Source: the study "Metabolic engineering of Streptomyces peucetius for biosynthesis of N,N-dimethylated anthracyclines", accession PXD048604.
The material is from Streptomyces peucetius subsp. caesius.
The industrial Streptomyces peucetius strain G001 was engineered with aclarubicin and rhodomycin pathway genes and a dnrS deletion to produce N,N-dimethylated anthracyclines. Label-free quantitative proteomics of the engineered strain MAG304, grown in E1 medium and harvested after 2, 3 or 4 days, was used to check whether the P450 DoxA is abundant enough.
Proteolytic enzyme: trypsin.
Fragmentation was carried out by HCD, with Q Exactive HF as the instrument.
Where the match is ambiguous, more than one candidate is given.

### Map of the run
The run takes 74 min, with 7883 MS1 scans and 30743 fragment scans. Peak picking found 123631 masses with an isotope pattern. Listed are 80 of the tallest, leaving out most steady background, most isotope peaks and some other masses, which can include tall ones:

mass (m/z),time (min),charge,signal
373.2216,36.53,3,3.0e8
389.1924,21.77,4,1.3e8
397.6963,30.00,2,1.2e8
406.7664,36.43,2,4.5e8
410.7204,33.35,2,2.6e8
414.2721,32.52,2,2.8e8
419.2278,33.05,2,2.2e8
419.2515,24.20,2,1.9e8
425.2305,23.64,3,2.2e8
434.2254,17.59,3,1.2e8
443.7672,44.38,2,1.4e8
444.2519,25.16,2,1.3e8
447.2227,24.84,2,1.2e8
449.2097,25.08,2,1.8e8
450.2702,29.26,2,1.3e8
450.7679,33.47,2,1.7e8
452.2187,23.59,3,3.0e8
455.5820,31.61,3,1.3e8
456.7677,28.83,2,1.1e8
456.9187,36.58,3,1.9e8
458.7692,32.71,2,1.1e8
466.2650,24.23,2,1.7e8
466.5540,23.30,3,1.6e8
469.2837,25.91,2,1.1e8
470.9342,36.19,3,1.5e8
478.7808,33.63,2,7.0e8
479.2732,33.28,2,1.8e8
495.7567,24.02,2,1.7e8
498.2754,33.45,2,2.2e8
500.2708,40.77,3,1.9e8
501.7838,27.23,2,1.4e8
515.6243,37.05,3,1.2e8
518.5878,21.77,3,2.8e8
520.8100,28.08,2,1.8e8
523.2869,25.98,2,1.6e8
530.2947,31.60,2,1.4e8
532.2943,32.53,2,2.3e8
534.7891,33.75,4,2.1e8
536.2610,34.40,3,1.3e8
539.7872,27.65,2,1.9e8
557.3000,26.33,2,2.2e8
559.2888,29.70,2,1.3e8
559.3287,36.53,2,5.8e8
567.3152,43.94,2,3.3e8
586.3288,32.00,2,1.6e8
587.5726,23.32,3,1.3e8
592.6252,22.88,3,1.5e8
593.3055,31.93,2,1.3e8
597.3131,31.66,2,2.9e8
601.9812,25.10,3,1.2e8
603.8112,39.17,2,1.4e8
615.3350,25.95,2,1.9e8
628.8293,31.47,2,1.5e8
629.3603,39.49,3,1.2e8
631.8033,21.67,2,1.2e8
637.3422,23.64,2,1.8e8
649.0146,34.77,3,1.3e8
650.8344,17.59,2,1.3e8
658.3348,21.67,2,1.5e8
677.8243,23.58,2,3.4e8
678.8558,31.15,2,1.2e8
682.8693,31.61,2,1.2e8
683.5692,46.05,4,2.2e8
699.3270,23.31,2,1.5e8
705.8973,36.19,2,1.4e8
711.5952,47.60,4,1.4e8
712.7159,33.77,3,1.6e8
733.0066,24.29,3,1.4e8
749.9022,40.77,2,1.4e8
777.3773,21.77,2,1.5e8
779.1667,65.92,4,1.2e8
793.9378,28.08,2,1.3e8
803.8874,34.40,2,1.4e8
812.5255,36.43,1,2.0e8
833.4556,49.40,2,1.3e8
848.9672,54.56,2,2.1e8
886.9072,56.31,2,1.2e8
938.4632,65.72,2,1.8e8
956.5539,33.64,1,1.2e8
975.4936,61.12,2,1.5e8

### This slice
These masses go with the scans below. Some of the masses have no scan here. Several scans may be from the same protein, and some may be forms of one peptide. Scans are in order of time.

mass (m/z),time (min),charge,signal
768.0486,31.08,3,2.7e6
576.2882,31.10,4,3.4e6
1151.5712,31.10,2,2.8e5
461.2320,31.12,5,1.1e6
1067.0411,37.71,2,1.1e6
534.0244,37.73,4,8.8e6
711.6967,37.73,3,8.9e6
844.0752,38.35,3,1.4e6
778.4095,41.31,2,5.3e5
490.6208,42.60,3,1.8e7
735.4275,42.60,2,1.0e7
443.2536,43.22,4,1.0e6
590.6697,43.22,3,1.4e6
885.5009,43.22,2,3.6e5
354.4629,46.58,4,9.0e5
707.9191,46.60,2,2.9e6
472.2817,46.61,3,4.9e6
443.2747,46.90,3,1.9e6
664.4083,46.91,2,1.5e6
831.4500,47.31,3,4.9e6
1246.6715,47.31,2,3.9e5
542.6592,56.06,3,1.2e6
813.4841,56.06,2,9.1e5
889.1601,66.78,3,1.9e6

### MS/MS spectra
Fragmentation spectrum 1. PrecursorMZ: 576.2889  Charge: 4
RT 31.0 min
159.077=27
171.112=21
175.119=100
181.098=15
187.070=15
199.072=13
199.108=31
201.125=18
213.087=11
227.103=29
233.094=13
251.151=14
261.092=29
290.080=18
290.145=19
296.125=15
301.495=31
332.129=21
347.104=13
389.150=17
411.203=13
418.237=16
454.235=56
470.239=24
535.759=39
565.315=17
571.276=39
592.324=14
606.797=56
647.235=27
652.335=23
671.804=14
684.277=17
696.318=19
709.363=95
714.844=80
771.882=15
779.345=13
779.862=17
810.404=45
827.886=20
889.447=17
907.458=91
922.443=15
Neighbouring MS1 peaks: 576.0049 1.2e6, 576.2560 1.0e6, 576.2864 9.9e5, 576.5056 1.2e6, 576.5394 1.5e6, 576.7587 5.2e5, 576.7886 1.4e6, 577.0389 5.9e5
Shortlist:
1. TGC(+57.02)EVHLKVEGANPTGSFKDR	0.99
Fragment matches:
b2: 159.077
int. PT-CO: 171.112
y1: 175.119
int. PT-H2O: 181.098
int. EG: 187.070
int. PT: 199.108
int. HL: 251.151
int. C(+57.02)E: 290.080
y2: 290.145
int. GC(+57.02)E: 347.104
int. C(+57.02)EV: 389.150
y3: 418.237
y8^2: 454.235
y4: 565.315
y5: 652.335
b6: 684.277
y6: 709.363
b7-H2O: 779.345
y7: 810.404
y8-H2O: 889.447
y8: 907.458

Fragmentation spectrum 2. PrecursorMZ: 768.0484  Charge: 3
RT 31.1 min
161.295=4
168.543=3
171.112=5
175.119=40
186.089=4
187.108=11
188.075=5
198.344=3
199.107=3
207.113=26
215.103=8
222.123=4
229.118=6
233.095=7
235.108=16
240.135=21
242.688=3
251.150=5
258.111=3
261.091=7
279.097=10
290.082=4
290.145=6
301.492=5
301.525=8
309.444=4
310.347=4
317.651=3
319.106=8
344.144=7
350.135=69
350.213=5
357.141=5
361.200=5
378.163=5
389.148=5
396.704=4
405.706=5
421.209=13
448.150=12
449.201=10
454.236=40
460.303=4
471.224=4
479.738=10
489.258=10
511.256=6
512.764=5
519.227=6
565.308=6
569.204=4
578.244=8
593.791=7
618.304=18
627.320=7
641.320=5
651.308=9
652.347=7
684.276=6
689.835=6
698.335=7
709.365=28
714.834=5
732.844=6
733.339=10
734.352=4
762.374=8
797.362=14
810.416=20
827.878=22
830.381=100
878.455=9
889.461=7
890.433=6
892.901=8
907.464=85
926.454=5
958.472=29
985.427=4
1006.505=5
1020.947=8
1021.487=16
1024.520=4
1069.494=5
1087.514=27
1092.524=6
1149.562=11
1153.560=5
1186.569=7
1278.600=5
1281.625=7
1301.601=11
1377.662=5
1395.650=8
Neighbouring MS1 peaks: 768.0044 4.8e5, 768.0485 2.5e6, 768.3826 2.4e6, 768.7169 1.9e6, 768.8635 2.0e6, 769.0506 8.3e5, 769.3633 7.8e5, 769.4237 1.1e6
Same neutral mass as scan 1, in a different charge state and at about the same time. The peaks in common include that scan's y1, y2, y4, y5, y6, y7, y8 and y8^2.
Shortlist:
1. TGC(+57.02)EVHLKVEGANPTGSFKDR	0.99
Fragment matches:
y1: 175.119
y2: 290.145
b3: 319.106
int. C(+57.02)EV: 389.148
y7-H2O^2: 396.704
y7^2: 405.706
b4: 448.150
y8^2: 454.236
y9^2: 511.256
b9^2: 512.764
y4: 565.308
b12^2: 641.320
y5: 652.347
b6: 684.276
b13-NH3^2: 689.835
b13^2: 698.335
y6: 709.365
precursor-NH3^3: 762.374
b7: 797.362
y7: 810.416
y16^2: 878.455
y8-H2O: 889.461
y8-NH3: 890.433
y8: 907.464
b9-H2O: 1006.505
y9: 1021.487
b9: 1024.520
y10: 1092.524
y11: 1149.562
b10: 1153.560
y12: 1278.600
b12: 1281.625
y13: 1377.662
b13: 1395.650

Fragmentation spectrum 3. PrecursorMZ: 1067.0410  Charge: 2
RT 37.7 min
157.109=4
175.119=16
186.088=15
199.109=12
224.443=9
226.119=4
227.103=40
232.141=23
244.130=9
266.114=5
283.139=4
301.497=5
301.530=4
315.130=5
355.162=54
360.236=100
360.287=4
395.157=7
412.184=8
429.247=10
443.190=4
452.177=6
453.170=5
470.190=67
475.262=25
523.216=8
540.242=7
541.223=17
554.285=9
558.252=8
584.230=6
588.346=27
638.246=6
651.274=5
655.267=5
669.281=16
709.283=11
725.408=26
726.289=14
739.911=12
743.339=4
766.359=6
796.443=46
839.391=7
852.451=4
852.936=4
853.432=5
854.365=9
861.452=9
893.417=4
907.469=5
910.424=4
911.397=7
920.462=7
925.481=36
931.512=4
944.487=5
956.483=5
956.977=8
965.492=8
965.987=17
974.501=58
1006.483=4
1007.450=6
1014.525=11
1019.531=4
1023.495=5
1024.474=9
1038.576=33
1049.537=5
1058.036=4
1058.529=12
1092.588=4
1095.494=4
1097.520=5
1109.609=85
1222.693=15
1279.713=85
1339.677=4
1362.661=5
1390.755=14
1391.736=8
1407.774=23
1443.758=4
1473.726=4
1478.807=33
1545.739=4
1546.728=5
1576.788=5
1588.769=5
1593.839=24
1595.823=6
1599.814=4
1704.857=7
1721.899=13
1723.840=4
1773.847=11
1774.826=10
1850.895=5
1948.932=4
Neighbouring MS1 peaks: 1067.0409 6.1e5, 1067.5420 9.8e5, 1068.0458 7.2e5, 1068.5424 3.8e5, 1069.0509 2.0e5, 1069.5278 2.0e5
Shortlist:
1. ANPEQDAQGIAIEAHLDKGR	0.99
Source protein: Translation initiation factor IF-2 (infB, A0ABY6IDD9)
Fragment matches:
y1-H2O: 157.109
y1: 175.119
b2: 186.088
int. PE-CO: 199.109
int. PE: 227.103
y2: 232.141
int. DK: 244.130
b3-NH3: 266.114
b3: 283.139
int. QDA: 315.130
int. PEQ: 355.162
y3: 360.236
b4-NH3: 395.157
b4: 412.184
int. QDAQ: 443.190
int. PEQD: 470.190
y4: 475.262
b5-NH3: 523.216
b5: 540.242
int. PEQDA: 541.223
y5: 588.346
b6-NH3: 638.246
b6: 655.267
int. PEQDAQ: 669.281
b7-NH3: 709.283
y6: 725.408
y14^2: 739.911
y7: 796.443
y16-H2O^2: 852.451
y16-NH3^2: 852.936
y16-NH3^2+i: 853.432
b8: 854.365
y16^2: 861.452
y8-H2O: 907.469
b9: 911.397
y8: 925.481
y18-H2O^2: 965.492
y18-NH3^2: 965.987
y18^2: 974.501
b10-NH3: 1007.450
b10: 1024.474
y9: 1038.576
precursor-H2O^2: 1058.036
precursor-NH3^2: 1058.529
y10-NH3: 1092.588
y10: 1109.609
y11: 1222.693
y12: 1279.713
y13-NH3: 1390.755
y13: 1407.774
y14: 1478.807
b15: 1545.739
y15: 1593.839
y16-NH3: 1704.857
y16: 1721.899
b17: 1773.847

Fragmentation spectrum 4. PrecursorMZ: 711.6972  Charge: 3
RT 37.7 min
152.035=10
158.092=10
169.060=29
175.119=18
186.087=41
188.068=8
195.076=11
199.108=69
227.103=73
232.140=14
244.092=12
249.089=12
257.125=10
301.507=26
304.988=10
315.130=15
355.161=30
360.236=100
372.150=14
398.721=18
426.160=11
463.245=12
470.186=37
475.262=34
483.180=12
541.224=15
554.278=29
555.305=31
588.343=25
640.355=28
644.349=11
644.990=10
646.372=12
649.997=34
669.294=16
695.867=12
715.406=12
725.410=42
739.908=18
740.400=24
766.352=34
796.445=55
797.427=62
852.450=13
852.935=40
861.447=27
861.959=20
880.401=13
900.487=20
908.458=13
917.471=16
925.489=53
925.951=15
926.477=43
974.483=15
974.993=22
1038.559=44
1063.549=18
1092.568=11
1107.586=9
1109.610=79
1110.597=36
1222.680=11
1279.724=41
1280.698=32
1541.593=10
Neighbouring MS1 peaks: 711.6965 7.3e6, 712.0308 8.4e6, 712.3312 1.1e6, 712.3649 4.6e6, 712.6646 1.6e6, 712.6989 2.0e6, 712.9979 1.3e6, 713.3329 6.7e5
Same neutral mass as scan 3, in a different charge state and at about the same time. Recurring here: scan 3's y8, y9, y10, y11, y12, y14^2, y16^2 and y18^2.
Shortlist:
1. ANPEQDAQGIAIEAHLDKGR	0.99
Source protein: Translation initiation factor IF-2 (infB, A0ABY6IDD9)
Fragment matches:
a2: 158.092
b2-NH3: 169.060
y1: 175.119
b2: 186.087
int. PE-CO: 199.108
int. PE: 227.103
y2: 232.140
int. QD: 244.092
int. AQG: 257.125
int. QDA: 315.130
int. PEQ: 355.161
y3: 360.236
int. DAQG: 372.150
y7^2: 398.721
y8^2: 463.245
int. PEQD: 470.186
y4: 475.262
int. PEQDA: 541.224
y10^2: 555.305
y5: 588.343
y12^2: 640.355
y18^3: 649.997
y13-NH3^2: 695.867
y6: 725.410
y14^2: 739.908
y7: 796.445
y15^2: 797.427
y16-H2O^2: 852.450
y16-NH3^2: 852.935
y16^2: 861.447
y8-NH3: 908.458
y17-NH3^2: 917.471
y8: 925.489
y18^2: 974.483
y18^2+i: 974.993
y9: 1038.559
y10-NH3: 1092.568
y10: 1109.610
y11: 1222.680
y12: 1279.724

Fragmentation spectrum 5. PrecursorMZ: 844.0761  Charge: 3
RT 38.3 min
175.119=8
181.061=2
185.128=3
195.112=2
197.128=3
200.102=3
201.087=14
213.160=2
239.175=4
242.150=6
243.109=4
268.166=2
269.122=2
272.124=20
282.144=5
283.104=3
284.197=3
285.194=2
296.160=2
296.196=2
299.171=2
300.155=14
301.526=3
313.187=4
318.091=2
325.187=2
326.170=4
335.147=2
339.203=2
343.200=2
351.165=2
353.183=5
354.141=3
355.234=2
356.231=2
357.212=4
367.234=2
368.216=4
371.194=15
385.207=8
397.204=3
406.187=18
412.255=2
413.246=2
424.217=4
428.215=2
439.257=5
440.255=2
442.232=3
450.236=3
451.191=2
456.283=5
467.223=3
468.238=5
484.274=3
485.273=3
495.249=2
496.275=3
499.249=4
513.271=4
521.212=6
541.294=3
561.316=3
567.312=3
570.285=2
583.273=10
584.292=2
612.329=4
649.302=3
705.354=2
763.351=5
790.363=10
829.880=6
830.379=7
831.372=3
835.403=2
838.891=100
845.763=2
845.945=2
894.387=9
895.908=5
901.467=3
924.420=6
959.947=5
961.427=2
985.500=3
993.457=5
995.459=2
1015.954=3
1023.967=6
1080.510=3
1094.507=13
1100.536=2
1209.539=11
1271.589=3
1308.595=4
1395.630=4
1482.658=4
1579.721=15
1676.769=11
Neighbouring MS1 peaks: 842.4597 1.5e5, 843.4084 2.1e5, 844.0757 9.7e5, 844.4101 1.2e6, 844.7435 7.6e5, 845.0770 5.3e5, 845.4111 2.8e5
Shortlist:
1. VAEALGAAGNPPSSVDTVMNKDAC(+57.02)R	0.99
Fragment matches:
y1: 175.119
int. AL: 185.128
int. PP: 195.112
int. GAA: 200.102
int. AE: 201.087
int. ALG: 242.150
int. AGN: 243.109
int. GNP: 269.122
int. AEA: 272.124
b3-H2O: 282.144
b3: 300.155
int. ALGA: 313.187
y2: 335.147
b4-H2O: 353.183
b4: 371.194
int. AEAL: 385.207
y3: 406.187
a5: 456.283
b5: 484.274
y4: 521.212
b6: 541.294
int. PPSSVD: 583.273
b7: 612.329
y5: 649.302
y6: 763.351
y14^2: 790.363
y15-H2O^2: 829.880
y15-NH3^2: 830.379
y15^2: 838.891
y7: 894.387
y16^2: 895.908
y17^2: 924.420
y18^2: 959.947
y8: 993.457
y19^2: 995.459
y20^2: 1023.967
y21^2: 1080.510
y9: 1094.507
y10: 1209.539
y11: 1308.595
y12: 1395.630
y13: 1482.658
y14: 1579.721
y15: 1676.769

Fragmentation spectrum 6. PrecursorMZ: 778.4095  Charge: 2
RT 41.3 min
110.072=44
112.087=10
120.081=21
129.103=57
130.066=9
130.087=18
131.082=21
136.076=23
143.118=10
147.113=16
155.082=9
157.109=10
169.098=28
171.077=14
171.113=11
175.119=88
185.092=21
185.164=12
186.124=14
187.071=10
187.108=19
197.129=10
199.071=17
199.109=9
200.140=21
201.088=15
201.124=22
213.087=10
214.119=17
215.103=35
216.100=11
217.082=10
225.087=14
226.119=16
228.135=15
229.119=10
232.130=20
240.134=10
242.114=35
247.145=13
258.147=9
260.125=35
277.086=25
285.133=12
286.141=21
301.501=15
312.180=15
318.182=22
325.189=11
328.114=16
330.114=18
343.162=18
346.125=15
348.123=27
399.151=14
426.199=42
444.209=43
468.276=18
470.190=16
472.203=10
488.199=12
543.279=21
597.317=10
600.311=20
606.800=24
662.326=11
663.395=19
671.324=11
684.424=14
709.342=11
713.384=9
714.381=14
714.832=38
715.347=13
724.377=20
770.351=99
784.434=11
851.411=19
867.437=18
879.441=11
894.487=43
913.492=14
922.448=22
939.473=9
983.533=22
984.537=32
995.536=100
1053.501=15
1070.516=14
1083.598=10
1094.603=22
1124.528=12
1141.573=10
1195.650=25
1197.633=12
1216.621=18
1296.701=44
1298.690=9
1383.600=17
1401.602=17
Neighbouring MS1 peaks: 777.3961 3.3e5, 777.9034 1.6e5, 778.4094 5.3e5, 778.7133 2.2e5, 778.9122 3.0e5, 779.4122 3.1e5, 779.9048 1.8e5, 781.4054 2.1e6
Shortlist: unidentified

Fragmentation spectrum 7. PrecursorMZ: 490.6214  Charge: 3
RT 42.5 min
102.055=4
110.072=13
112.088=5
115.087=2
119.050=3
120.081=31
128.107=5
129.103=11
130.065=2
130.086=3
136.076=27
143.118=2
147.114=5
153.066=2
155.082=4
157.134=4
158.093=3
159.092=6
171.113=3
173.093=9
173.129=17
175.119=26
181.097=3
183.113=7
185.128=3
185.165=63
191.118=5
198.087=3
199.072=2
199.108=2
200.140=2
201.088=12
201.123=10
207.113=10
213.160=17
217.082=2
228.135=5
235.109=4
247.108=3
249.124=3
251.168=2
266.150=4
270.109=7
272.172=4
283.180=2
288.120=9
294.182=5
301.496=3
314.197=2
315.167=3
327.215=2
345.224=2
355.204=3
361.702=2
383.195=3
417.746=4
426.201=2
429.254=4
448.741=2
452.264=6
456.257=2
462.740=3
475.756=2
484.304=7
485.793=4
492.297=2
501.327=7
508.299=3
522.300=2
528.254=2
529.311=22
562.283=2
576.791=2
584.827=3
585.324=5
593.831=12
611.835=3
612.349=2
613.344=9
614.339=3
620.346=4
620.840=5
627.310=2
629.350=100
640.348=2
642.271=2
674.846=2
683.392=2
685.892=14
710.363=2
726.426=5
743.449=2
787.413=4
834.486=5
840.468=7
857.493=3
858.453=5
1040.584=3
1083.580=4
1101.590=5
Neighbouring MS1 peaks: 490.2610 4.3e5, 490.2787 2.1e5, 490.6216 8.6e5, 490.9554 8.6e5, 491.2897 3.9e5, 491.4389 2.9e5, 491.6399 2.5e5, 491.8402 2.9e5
Shortlist:
1. VIAESLNIEGLRR	0.99
Source protein: Translation initiation factor IF-2 (infB, A0ABY6IDD9)
Fragment matches:
imm E: 102.055
imm R-NH3: 112.088
int. GL-CO: 143.118
int. IA-CO: 157.134
y1-NH3: 158.093
int. GL: 171.113
int. AE-CO: 173.093
int. SL-CO: 173.129
y1: 175.119
int. SL-H2O: 183.113
int. IA: 185.128
a2: 185.165
int. ES-H2O: 199.072
int. LN-CO: 200.140
int. AE: 201.088
int. SL: 201.123
b2: 213.160
int. ES: 217.082
int. LN: 228.135
y4^2: 251.168
int. AES-H2O: 270.109
int. AES: 288.120
y2-NH3: 314.197
int. SLN: 315.167
int. GLR: 327.215
y7^2: 429.254
int. EGLR: 456.257
y4-NH3: 484.304
y8^2: 485.793
y4: 501.327
y9^2: 529.311
y10-H2O^2: 584.827
y10-NH3^2: 585.324
y10^2: 593.831
y11-H2O^2: 620.346
y11-NH3^2: 620.840
y11^2: 629.350
y12^2: 685.892
y6-NH3: 726.426
y6: 743.449
y7: 857.493
y9-NH3: 1040.584

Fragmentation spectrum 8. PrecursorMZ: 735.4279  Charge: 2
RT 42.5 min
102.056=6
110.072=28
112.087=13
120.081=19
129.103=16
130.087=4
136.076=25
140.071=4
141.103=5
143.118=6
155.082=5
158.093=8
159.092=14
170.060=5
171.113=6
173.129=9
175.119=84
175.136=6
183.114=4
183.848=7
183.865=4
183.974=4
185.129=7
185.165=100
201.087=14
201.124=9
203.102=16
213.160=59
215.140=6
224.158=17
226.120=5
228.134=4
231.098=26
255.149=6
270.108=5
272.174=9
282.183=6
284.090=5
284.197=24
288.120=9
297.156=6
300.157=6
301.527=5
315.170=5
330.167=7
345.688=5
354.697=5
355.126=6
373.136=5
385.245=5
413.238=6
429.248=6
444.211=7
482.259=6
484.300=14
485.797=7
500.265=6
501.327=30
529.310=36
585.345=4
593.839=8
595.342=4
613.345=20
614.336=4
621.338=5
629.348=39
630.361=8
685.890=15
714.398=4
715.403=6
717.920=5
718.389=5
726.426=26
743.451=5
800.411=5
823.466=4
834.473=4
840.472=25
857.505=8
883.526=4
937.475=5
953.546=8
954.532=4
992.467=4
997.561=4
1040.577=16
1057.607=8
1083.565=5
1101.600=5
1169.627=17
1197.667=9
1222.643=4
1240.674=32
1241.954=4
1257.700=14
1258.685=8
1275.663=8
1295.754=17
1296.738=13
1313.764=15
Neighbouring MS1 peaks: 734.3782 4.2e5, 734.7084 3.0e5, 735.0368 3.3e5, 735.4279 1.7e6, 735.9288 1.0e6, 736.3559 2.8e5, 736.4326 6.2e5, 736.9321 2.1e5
The same neutral mass as scan 7, in a different charge state and at about the same time. The peaks in common include that scan's y6, y7, y7^2, y8^2, y9^2, y10^2, y11^2 and y12^2.
Shortlist:
1. VIAESLNIEGLRR	0.99
Source protein: Translation initiation factor IF-2 (infB, A0ABY6IDD9)
Fragment matches:
imm E: 102.056
imm R-NH3: 112.087
int. GL-CO: 143.118
y1-NH3: 158.093
int. GL: 171.113
int. SL-CO: 173.129
y1: 175.119
int. SL-H2O: 183.114
int. IA: 185.129
a2: 185.165
int. AE: 201.087
int. SL: 201.124
b2: 213.160
int. LN: 228.134
int. AES-H2O: 270.108
b3: 284.197
int. AES: 288.120
int. IEG: 300.157
int. ESL: 330.167
a4: 385.245
b4: 413.238
y7^2: 429.248
int. ESLN: 444.211
b5-H2O: 482.259
y4-NH3: 484.300
y8^2: 485.797
b5: 500.265
y4: 501.327
y9^2: 529.310
y10^2: 593.839
b6-H2O: 595.342
b6: 613.345
y11^2: 629.348
y5: 630.361
y12^2: 685.890
precursor-H2O^2: 726.426
y6: 743.451
b8-NH3: 823.466
b8: 840.472
y7: 857.505
y8-NH3: 953.546
y9-NH3: 1040.577
y9: 1057.607
y10-NH3: 1169.627
y11-NH3: 1240.674
y11: 1257.700
b12: 1295.754

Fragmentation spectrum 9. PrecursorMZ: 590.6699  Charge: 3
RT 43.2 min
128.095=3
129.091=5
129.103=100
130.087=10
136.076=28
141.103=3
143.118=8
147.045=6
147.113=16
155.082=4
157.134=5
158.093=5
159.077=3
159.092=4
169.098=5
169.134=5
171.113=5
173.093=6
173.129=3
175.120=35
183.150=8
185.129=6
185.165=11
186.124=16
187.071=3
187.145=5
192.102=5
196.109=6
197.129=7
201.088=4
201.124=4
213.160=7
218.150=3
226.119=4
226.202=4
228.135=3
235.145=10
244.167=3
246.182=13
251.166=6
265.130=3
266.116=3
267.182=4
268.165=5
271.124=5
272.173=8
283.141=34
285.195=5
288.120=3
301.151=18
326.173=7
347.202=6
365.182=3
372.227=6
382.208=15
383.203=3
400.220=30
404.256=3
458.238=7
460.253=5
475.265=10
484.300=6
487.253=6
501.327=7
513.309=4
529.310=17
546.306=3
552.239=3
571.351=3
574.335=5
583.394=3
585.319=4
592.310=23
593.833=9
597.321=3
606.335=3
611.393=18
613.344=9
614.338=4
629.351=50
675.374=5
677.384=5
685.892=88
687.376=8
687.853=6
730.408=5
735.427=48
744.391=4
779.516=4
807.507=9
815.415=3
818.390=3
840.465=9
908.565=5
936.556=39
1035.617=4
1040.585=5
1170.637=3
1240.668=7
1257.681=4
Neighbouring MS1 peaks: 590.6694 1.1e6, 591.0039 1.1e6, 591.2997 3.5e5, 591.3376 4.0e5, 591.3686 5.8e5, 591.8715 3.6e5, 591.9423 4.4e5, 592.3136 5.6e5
Against scan 7, this peptide measures about 300.15 Da heavier. Recurring here: that scan's y1, y4, y4^2, y9^2, y10^2, y11^2 and y12^2. Shifted by that mass: scan 7's b2 to 513.309 (b5 here).
Shortlist:
1. DGKVIAESLNIEGLRR	0.99
Source protein: Translation initiation factor IF-2 (infB, A0ABY6IDD9)
Fragment matches:
int. GL-CO: 143.118
int. IA-CO: 157.134
y1-NH3: 158.093
int. EG-CO: 159.077
int. GL: 171.113
int. AE-CO: 173.093
int. SL-CO: 173.129
y1: 175.120
int. IA: 185.129
int. VI-CO: 185.165
int. GK: 186.124
int. EG: 187.071
b4-NH3^2: 192.102
int. AE: 201.088
int. SL: 201.124
int. VI: 213.160
int. LN: 228.135
y4^2: 251.166
b3-H2O: 283.141
int. GKV: 285.195
int. AES: 288.120
b3: 301.151
y6^2: 372.227
b4-H2O: 382.208
b4: 400.220
y4-NH3: 484.300
y4: 501.327
b5: 513.309
y9^2: 529.310
y10-NH3^2: 585.319
y10^2: 593.833
y5-NH3: 613.344
y11^2: 629.351
y12-NH3^2: 677.384
y12^2: 685.892
y13^2: 735.427
y7-NH3: 840.465
y9-NH3: 1040.585
y11-NH3: 1240.668
y11: 1257.681

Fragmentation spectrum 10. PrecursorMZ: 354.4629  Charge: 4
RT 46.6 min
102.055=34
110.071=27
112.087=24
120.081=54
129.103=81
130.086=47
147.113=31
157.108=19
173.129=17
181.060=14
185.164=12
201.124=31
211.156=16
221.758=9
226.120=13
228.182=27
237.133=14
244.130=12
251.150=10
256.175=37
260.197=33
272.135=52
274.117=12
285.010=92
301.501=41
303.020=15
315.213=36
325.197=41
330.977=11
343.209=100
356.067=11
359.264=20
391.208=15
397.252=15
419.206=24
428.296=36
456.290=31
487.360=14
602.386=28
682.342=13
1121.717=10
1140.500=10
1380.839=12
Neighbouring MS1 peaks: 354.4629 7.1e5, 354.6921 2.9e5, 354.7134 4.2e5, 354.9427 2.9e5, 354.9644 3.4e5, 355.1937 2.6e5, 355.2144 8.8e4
Shortlist:
1. RVSLEDLDKVLK	0.99
Source protein: Translation initiation factor IF-2 (infB, A0ABY6IDD9)
Fragment matches:
imm E: 102.055
imm R-NH3: 112.087
b2-NH3^2: 120.081
y1-H2O: 129.103
y1-NH3: 130.086
y1: 147.113
int. SL-CO: 173.129
int. SL: 201.124
a2: 228.182
int. DK: 244.130
b2: 256.175
y2: 260.197
a3: 315.213
b3-H2O: 325.197
b3: 343.209
y3: 359.264
a4: 428.296
b4: 456.290
y4: 487.360
y5: 602.386

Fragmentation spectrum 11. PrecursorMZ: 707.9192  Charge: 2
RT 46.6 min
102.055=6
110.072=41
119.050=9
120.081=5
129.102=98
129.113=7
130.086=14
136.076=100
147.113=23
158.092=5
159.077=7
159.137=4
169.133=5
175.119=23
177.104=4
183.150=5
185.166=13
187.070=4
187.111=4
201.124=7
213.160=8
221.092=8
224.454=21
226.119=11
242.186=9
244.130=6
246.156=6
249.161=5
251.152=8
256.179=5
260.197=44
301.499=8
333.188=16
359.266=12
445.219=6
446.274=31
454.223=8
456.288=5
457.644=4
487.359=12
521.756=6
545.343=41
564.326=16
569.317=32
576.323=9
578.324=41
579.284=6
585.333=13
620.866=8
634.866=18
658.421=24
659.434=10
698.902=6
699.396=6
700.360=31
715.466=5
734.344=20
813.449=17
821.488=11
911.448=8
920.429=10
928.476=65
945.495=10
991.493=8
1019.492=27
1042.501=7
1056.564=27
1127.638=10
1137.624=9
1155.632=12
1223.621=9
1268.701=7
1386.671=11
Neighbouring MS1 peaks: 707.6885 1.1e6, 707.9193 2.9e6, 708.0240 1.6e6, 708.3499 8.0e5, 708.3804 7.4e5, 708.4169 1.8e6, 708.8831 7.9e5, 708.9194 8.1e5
Same neutral mass as scan 10, in a different charge state and at about the same time. The peaks in common include scan 10's b2, b4, y1, y2, y3 and y4.
Shortlist:
1. RVSLEDLDKVLK	0.99
Source protein: Translation initiation factor IF-2 (infB, A0ABY6IDD9)
Fragment matches:
imm E: 102.055
y1-H2O: 129.102
a1: 129.113
y1-NH3: 130.086
y1: 147.113
y2-H2O: 242.186
b2: 256.179
y2: 260.197
y3: 359.266
b4: 456.288
y4: 487.359
b10-H2O^2: 569.317
b10^2: 578.324
b5: 585.333
y11-H2O^2: 620.866
b11^2: 634.866
precursor-H2O^2: 698.902
precursor-NH3^2: 699.396
b6: 700.360
y6: 715.466
b7: 813.449
b8-NH3: 911.448
b8: 928.476
b9: 1056.564
a10: 1127.638
b10-H2O: 1137.624
b10: 1155.632
b11: 1268.701
Probable co-eluting peptide: YGGTEVKYSGEEYLVLSAR (3+, m/z 707.69): y1 175.119, b2 221.092, y2 246.156, y3 333.188, y4 446.274, y5 545.343, y6 658.421, y7 821.488, y11 1223.621

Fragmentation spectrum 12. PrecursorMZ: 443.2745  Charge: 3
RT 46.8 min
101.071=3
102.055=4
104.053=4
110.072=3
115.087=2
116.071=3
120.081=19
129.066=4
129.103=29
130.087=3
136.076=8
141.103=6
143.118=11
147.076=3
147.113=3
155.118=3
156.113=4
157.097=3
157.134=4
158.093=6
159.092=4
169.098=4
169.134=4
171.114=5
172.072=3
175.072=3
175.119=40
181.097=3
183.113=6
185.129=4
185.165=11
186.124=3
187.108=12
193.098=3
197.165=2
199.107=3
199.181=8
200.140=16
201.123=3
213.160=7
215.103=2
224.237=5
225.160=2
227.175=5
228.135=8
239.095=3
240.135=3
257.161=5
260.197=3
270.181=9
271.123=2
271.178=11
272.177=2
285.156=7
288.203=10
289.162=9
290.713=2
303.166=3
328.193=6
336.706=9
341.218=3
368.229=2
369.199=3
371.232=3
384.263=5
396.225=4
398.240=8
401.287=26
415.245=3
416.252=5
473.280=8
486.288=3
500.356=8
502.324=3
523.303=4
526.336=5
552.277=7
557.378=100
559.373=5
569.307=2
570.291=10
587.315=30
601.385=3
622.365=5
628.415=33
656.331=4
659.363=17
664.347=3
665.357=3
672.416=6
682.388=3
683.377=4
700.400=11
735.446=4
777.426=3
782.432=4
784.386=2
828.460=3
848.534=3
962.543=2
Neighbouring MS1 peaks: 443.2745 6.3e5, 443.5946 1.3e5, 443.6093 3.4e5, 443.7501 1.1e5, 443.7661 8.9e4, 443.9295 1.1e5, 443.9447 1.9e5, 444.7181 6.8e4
Shortlist:
1. SSKLGNIAGVLIR	0.99
Source protein: Translation initiation factor IF-2 (infB, A0ABY6IDD9)
Fragment matches:
int. AG-CO: 101.071
int. AG: 129.066
int. GV-CO: 129.103
int. LG-CO: 143.118
a2: 147.076
int. GV: 157.097
int. IA-CO: 157.134
y1-NH3: 158.093
int. LG: 171.114
int. GN: 172.072
b2: 175.072
y1: 175.119
int. IA: 185.129
int. VL-CO: 185.165
int. LI-CO: 199.181
int. VL: 213.160
int. LI: 227.175
b5-H2O^2: 228.135
int. GVL: 270.181
y2-NH3: 271.178
b3-H2O: 285.156
y2: 288.203
b3: 303.166
int. IAGV: 341.218
y3-NH3: 384.263
b4-H2O: 398.240
y3: 401.287
b4: 416.252
y4: 500.356
y5: 557.378
b6-H2O: 569.307
b6-NH3: 570.291
b6: 587.315
y6: 628.415
b7-H2O: 682.388
b7-NH3: 683.377
b7: 700.400
b9: 828.460

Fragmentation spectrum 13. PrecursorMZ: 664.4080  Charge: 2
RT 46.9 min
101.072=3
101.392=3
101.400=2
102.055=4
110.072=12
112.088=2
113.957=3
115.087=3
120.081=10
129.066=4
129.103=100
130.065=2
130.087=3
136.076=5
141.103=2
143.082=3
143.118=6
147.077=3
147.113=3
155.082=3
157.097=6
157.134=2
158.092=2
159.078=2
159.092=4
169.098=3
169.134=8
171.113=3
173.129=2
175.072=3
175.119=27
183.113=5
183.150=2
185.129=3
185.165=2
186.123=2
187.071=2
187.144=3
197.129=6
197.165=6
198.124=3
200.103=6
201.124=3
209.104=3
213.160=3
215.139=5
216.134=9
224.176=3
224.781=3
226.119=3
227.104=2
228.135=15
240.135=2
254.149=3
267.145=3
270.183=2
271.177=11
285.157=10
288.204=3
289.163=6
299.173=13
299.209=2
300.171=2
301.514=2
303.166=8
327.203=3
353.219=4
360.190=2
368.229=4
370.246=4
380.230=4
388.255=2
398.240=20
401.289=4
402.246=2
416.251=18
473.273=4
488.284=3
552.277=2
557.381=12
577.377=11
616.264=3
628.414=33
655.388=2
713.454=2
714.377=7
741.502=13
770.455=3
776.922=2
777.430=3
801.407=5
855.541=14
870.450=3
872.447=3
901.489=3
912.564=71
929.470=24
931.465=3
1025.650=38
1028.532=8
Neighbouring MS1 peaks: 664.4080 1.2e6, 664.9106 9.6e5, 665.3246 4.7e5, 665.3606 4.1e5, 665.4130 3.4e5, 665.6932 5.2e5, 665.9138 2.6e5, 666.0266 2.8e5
Same neutral mass as scan 12, at another charge and at about the same time. Shared peaks include scan 12's b2, b3, b4, y1, y2, y3, y5 and y6.
Shortlist:
1. SSKLGNIAGVLIR	0.99
Source protein: Translation initiation factor IF-2 (infB, A0ABY6IDD9)
Fragment matches:
int. AG-CO: 101.072
imm R-NH3: 112.088
int. AG: 129.066
int. GV-CO: 129.103
int. LG-CO: 143.118
a2: 147.077
int. GV: 157.097
int. IA-CO: 157.134
y1-NH3: 158.092
int. LG: 171.113
b2: 175.072
y1: 175.119
int. IA: 185.129
int. VL-CO: 185.165
int. SK-H2O: 198.124
int. VL: 213.160
int. SK: 216.134
int. NI: 228.135
int. GVL: 270.183
y2-NH3: 271.177
b3-H2O: 285.157
y2: 288.204
int. NIA: 299.173
int. KLG: 299.209
b3: 303.166
a4: 388.255
b4-H2O: 398.240
y3: 401.289
b4: 416.251
b5: 473.273
y5: 557.381
y11^2: 577.377
y6: 628.414
y7: 741.502
y8: 855.541
y9: 912.564
y10: 1025.650

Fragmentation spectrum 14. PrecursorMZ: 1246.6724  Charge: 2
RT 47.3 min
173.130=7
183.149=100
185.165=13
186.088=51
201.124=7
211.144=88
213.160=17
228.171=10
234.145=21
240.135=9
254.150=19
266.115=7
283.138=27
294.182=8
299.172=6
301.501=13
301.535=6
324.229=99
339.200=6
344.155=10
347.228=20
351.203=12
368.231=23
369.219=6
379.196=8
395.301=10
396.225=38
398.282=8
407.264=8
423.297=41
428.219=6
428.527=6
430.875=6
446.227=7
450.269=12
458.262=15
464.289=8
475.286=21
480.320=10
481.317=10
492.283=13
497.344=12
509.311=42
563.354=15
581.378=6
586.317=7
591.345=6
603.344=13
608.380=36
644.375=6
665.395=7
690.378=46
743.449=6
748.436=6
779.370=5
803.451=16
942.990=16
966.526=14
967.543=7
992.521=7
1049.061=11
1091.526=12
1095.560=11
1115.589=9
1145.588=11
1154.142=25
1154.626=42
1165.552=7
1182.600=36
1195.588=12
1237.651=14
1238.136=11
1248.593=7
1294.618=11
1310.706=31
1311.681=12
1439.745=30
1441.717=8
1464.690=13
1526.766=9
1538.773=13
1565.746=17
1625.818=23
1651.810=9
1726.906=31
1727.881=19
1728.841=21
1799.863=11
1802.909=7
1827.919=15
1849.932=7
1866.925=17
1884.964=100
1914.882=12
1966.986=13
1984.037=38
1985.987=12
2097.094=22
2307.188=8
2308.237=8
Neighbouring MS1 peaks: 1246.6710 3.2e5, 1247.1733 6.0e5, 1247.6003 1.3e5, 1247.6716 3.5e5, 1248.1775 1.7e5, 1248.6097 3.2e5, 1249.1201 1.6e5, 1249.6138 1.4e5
Shortlist:
1. GQPILVGTTSVEKSEYLSQQLSK	0.99
Fragment matches:
int. LS-CO: 173.130
int. PI-CO: 183.149
int. LV-CO: 185.165
b2: 186.088
int. LS: 201.124
int. PI: 211.144
int. LV: 213.160
y2: 234.145
b3-NH3: 266.115
b3: 283.138
int. PIL: 324.229
int. QPI: 339.200
int. SQQ: 344.155
y3: 347.228
a4: 368.231
b4-NH3: 379.196
b4: 396.225
int. PILV: 423.297
y4-NH3: 458.262
y4: 475.286
int. PILVG: 480.320
a5: 481.317
b5-NH3: 492.283
b5: 509.311
y5-NH3: 586.317
b6-NH3: 591.345
y5: 603.344
b6: 608.380
b7: 665.395
y6: 690.378
b8-H2O: 748.436
y7: 803.451
y17^2: 942.990
y8: 966.526
y18^2: 992.521
y19^2: 1049.061
y9: 1095.560
y21^2: 1154.142
y10-NH3: 1165.552
y10: 1182.600
precursor-H2O^2: 1237.651
precursor-NH3^2: 1238.136
b13: 1310.706
y12: 1439.745
y14: 1625.818
y15: 1726.906
y16: 1827.919
y17-H2O: 1866.925
y17: 1884.964
y18-NH3: 1966.986
y18: 1984.037
y19: 2097.094

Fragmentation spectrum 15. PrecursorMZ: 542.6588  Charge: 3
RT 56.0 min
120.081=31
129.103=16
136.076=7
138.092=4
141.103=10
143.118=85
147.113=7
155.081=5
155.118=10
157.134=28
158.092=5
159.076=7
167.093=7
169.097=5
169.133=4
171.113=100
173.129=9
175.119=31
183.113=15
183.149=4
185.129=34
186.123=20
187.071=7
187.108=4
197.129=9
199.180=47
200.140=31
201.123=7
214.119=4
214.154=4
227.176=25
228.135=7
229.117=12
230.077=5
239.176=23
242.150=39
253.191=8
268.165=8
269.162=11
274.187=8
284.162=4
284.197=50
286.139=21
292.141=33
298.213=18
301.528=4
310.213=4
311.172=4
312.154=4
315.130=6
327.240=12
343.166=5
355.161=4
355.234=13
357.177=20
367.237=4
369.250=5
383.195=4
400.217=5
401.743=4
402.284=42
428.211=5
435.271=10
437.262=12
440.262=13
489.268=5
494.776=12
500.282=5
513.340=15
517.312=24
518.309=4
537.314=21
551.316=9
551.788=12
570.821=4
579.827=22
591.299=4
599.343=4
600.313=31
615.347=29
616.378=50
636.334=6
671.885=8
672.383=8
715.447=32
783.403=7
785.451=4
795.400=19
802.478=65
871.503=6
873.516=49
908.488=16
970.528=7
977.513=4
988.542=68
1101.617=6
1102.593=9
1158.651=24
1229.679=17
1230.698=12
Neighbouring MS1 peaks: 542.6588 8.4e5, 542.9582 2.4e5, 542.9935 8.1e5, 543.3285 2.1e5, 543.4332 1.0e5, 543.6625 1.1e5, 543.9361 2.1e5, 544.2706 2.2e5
Shortlist:
1. VALLAGLDASVVDKVR	0.99
Fragment matches:
a2: 143.118
int. AL-CO: 157.134
y1-NH3: 158.092
int. AS: 159.076
int. SV-H2O: 169.097
b2: 171.113
y1: 175.119
int. AL: 185.129
int. DA: 187.071
int. SV: 187.108
int. LL-CO: 199.180
int. LD-CO: 201.123
int. LL: 227.176
int. LD: 229.117
int. LAG: 242.150
y2: 274.187
b3: 284.197
int. GLD: 286.139
int. ALL: 298.213
int. LLAG: 355.234
int. AGLD: 357.177
int. ALLA: 369.250
y7^2: 401.743
y3: 402.284
y8^2: 437.262
y9^2: 494.776
y4-NH3: 500.282
y4: 517.312
y10^2: 551.316
y11-H2O^2: 570.821
y11^2: 579.827
y12^2: 615.347
y5: 616.378
y13^2: 671.885
y13^2+i: 672.383
y6: 715.447
y7-NH3: 785.451
y7: 802.478
y8: 873.516
y9-H2O: 970.528
y9: 988.542
y10: 1101.617
y11: 1158.651
y12: 1229.679

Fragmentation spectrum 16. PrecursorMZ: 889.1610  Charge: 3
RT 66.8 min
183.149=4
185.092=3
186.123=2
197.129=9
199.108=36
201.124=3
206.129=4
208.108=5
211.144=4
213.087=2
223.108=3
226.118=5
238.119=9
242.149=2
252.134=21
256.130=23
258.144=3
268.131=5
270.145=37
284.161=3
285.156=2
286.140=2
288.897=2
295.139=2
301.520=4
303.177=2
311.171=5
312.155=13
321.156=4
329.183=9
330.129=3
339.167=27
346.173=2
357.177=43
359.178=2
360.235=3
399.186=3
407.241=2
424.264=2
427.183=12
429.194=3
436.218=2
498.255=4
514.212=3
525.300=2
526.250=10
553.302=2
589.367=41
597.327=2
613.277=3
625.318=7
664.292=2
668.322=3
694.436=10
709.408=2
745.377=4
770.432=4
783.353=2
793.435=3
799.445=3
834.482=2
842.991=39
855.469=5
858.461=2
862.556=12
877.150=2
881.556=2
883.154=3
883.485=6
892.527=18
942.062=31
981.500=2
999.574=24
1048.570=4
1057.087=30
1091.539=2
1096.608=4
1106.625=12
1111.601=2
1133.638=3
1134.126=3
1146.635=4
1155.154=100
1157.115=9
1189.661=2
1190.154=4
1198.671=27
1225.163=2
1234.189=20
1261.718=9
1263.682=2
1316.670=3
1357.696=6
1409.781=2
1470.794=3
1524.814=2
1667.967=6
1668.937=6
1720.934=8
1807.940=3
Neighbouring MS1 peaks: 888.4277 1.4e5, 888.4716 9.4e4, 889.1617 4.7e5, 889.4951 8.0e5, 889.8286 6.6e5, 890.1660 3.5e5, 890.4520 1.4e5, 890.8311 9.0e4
Shortlist:
1. TPASPVDDVVPAVRPITVFDLLTSR	0.99
Fragment matches:
int. PI-CO: 183.149
int. SP: 185.092
int. PV: 197.129
b2: 199.108
int. TV: 201.124
int. PI: 211.144
int. PAS-H2O: 238.119
a3: 242.149
b3-H2O: 252.134
int. PAS: 256.130
b3: 270.145
int. SPV: 284.161
int. PVD: 312.155
a4: 329.183
int. VDD: 330.129
b4-H2O: 339.167
y3-NH3: 346.173
b4: 357.177
int. SPVD: 399.186
int. PAVR: 424.264
int. PVDD: 427.183
b5-H2O: 436.218
a6: 525.300
int. PVDDV: 526.250
b6: 553.302
y5: 589.367
int. PVDDVV: 625.318
b7: 668.322
y12^2: 709.408
b8: 783.353
y22^3: 799.445
y15-NH3^2: 834.482
y15^2: 842.991
precursor-H2O^3: 883.154
precursor-NH3^3: 883.485
y16^2: 892.527
y17^2: 942.062
y18^2: 999.574
y19-NH3^2: 1048.570
y19^2: 1057.087
y20^2: 1106.625
y21^2: 1155.154
y22-H2O^2: 1189.661
y22-NH3^2: 1190.154
y22^2: 1198.671
y23^2: 1234.189
y11: 1261.718

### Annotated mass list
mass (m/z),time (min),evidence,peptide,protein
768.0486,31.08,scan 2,TGC(+57.02)EVHLKVEGANPTGSFKDR,-
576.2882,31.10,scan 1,TGC(+57.02)EVHLKVEGANPTGSFKDR,-
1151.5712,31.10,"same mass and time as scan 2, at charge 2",TGC(+57.02)EVHLKVEGANPTGSFKDR,-
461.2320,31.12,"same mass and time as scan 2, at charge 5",TGC(+57.02)EVHLKVEGANPTGSFKDR,-
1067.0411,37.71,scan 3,ANPEQDAQGIAIEAHLDKGR,infB
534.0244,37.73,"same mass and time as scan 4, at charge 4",ANPEQDAQGIAIEAHLDKGR,infB
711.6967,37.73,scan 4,ANPEQDAQGIAIEAHLDKGR,infB
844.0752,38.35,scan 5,VAEALGAAGNPPSSVDTVMNKDAC(+57.02)R,-
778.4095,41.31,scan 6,unassigned,-
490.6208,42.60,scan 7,VIAESLNIEGLRR,infB
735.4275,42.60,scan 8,VIAESLNIEGLRR,infB
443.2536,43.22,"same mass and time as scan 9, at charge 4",DGKVIAESLNIEGLRR,infB
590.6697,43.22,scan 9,DGKVIAESLNIEGLRR,infB
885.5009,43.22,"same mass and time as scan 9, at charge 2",DGKVIAESLNIEGLRR,infB
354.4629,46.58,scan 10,RVSLEDLDKVLK,infB
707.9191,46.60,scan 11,RVSLEDLDKVLK,infB
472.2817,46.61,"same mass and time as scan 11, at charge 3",RVSLEDLDKVLK,infB
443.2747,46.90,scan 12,SSKLGNIAGVLIR,infB
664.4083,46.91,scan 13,SSKLGNIAGVLIR,infB
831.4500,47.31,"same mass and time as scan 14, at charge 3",GQPILVGTTSVEKSEYLSQQLSK,-
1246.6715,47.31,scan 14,GQPILVGTTSVEKSEYLSQQLSK,-
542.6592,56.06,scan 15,VALLAGLDASVVDKVR,-
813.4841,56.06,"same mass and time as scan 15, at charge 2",VALLAGLDASVVDKVR,-
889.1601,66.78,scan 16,TPASPVDDVVPAVRPITVFDLLTSR,-

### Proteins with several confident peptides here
- Scans 3, 4, 7, 8, 9, 10, 11, 12 and 13: 5 peptides of Translation initiation factor IF-2 (infB, A0ABY6IDD9). These scans cover residues 693-712, 806-817, 942-954 and 969-984 of its 1025 residues.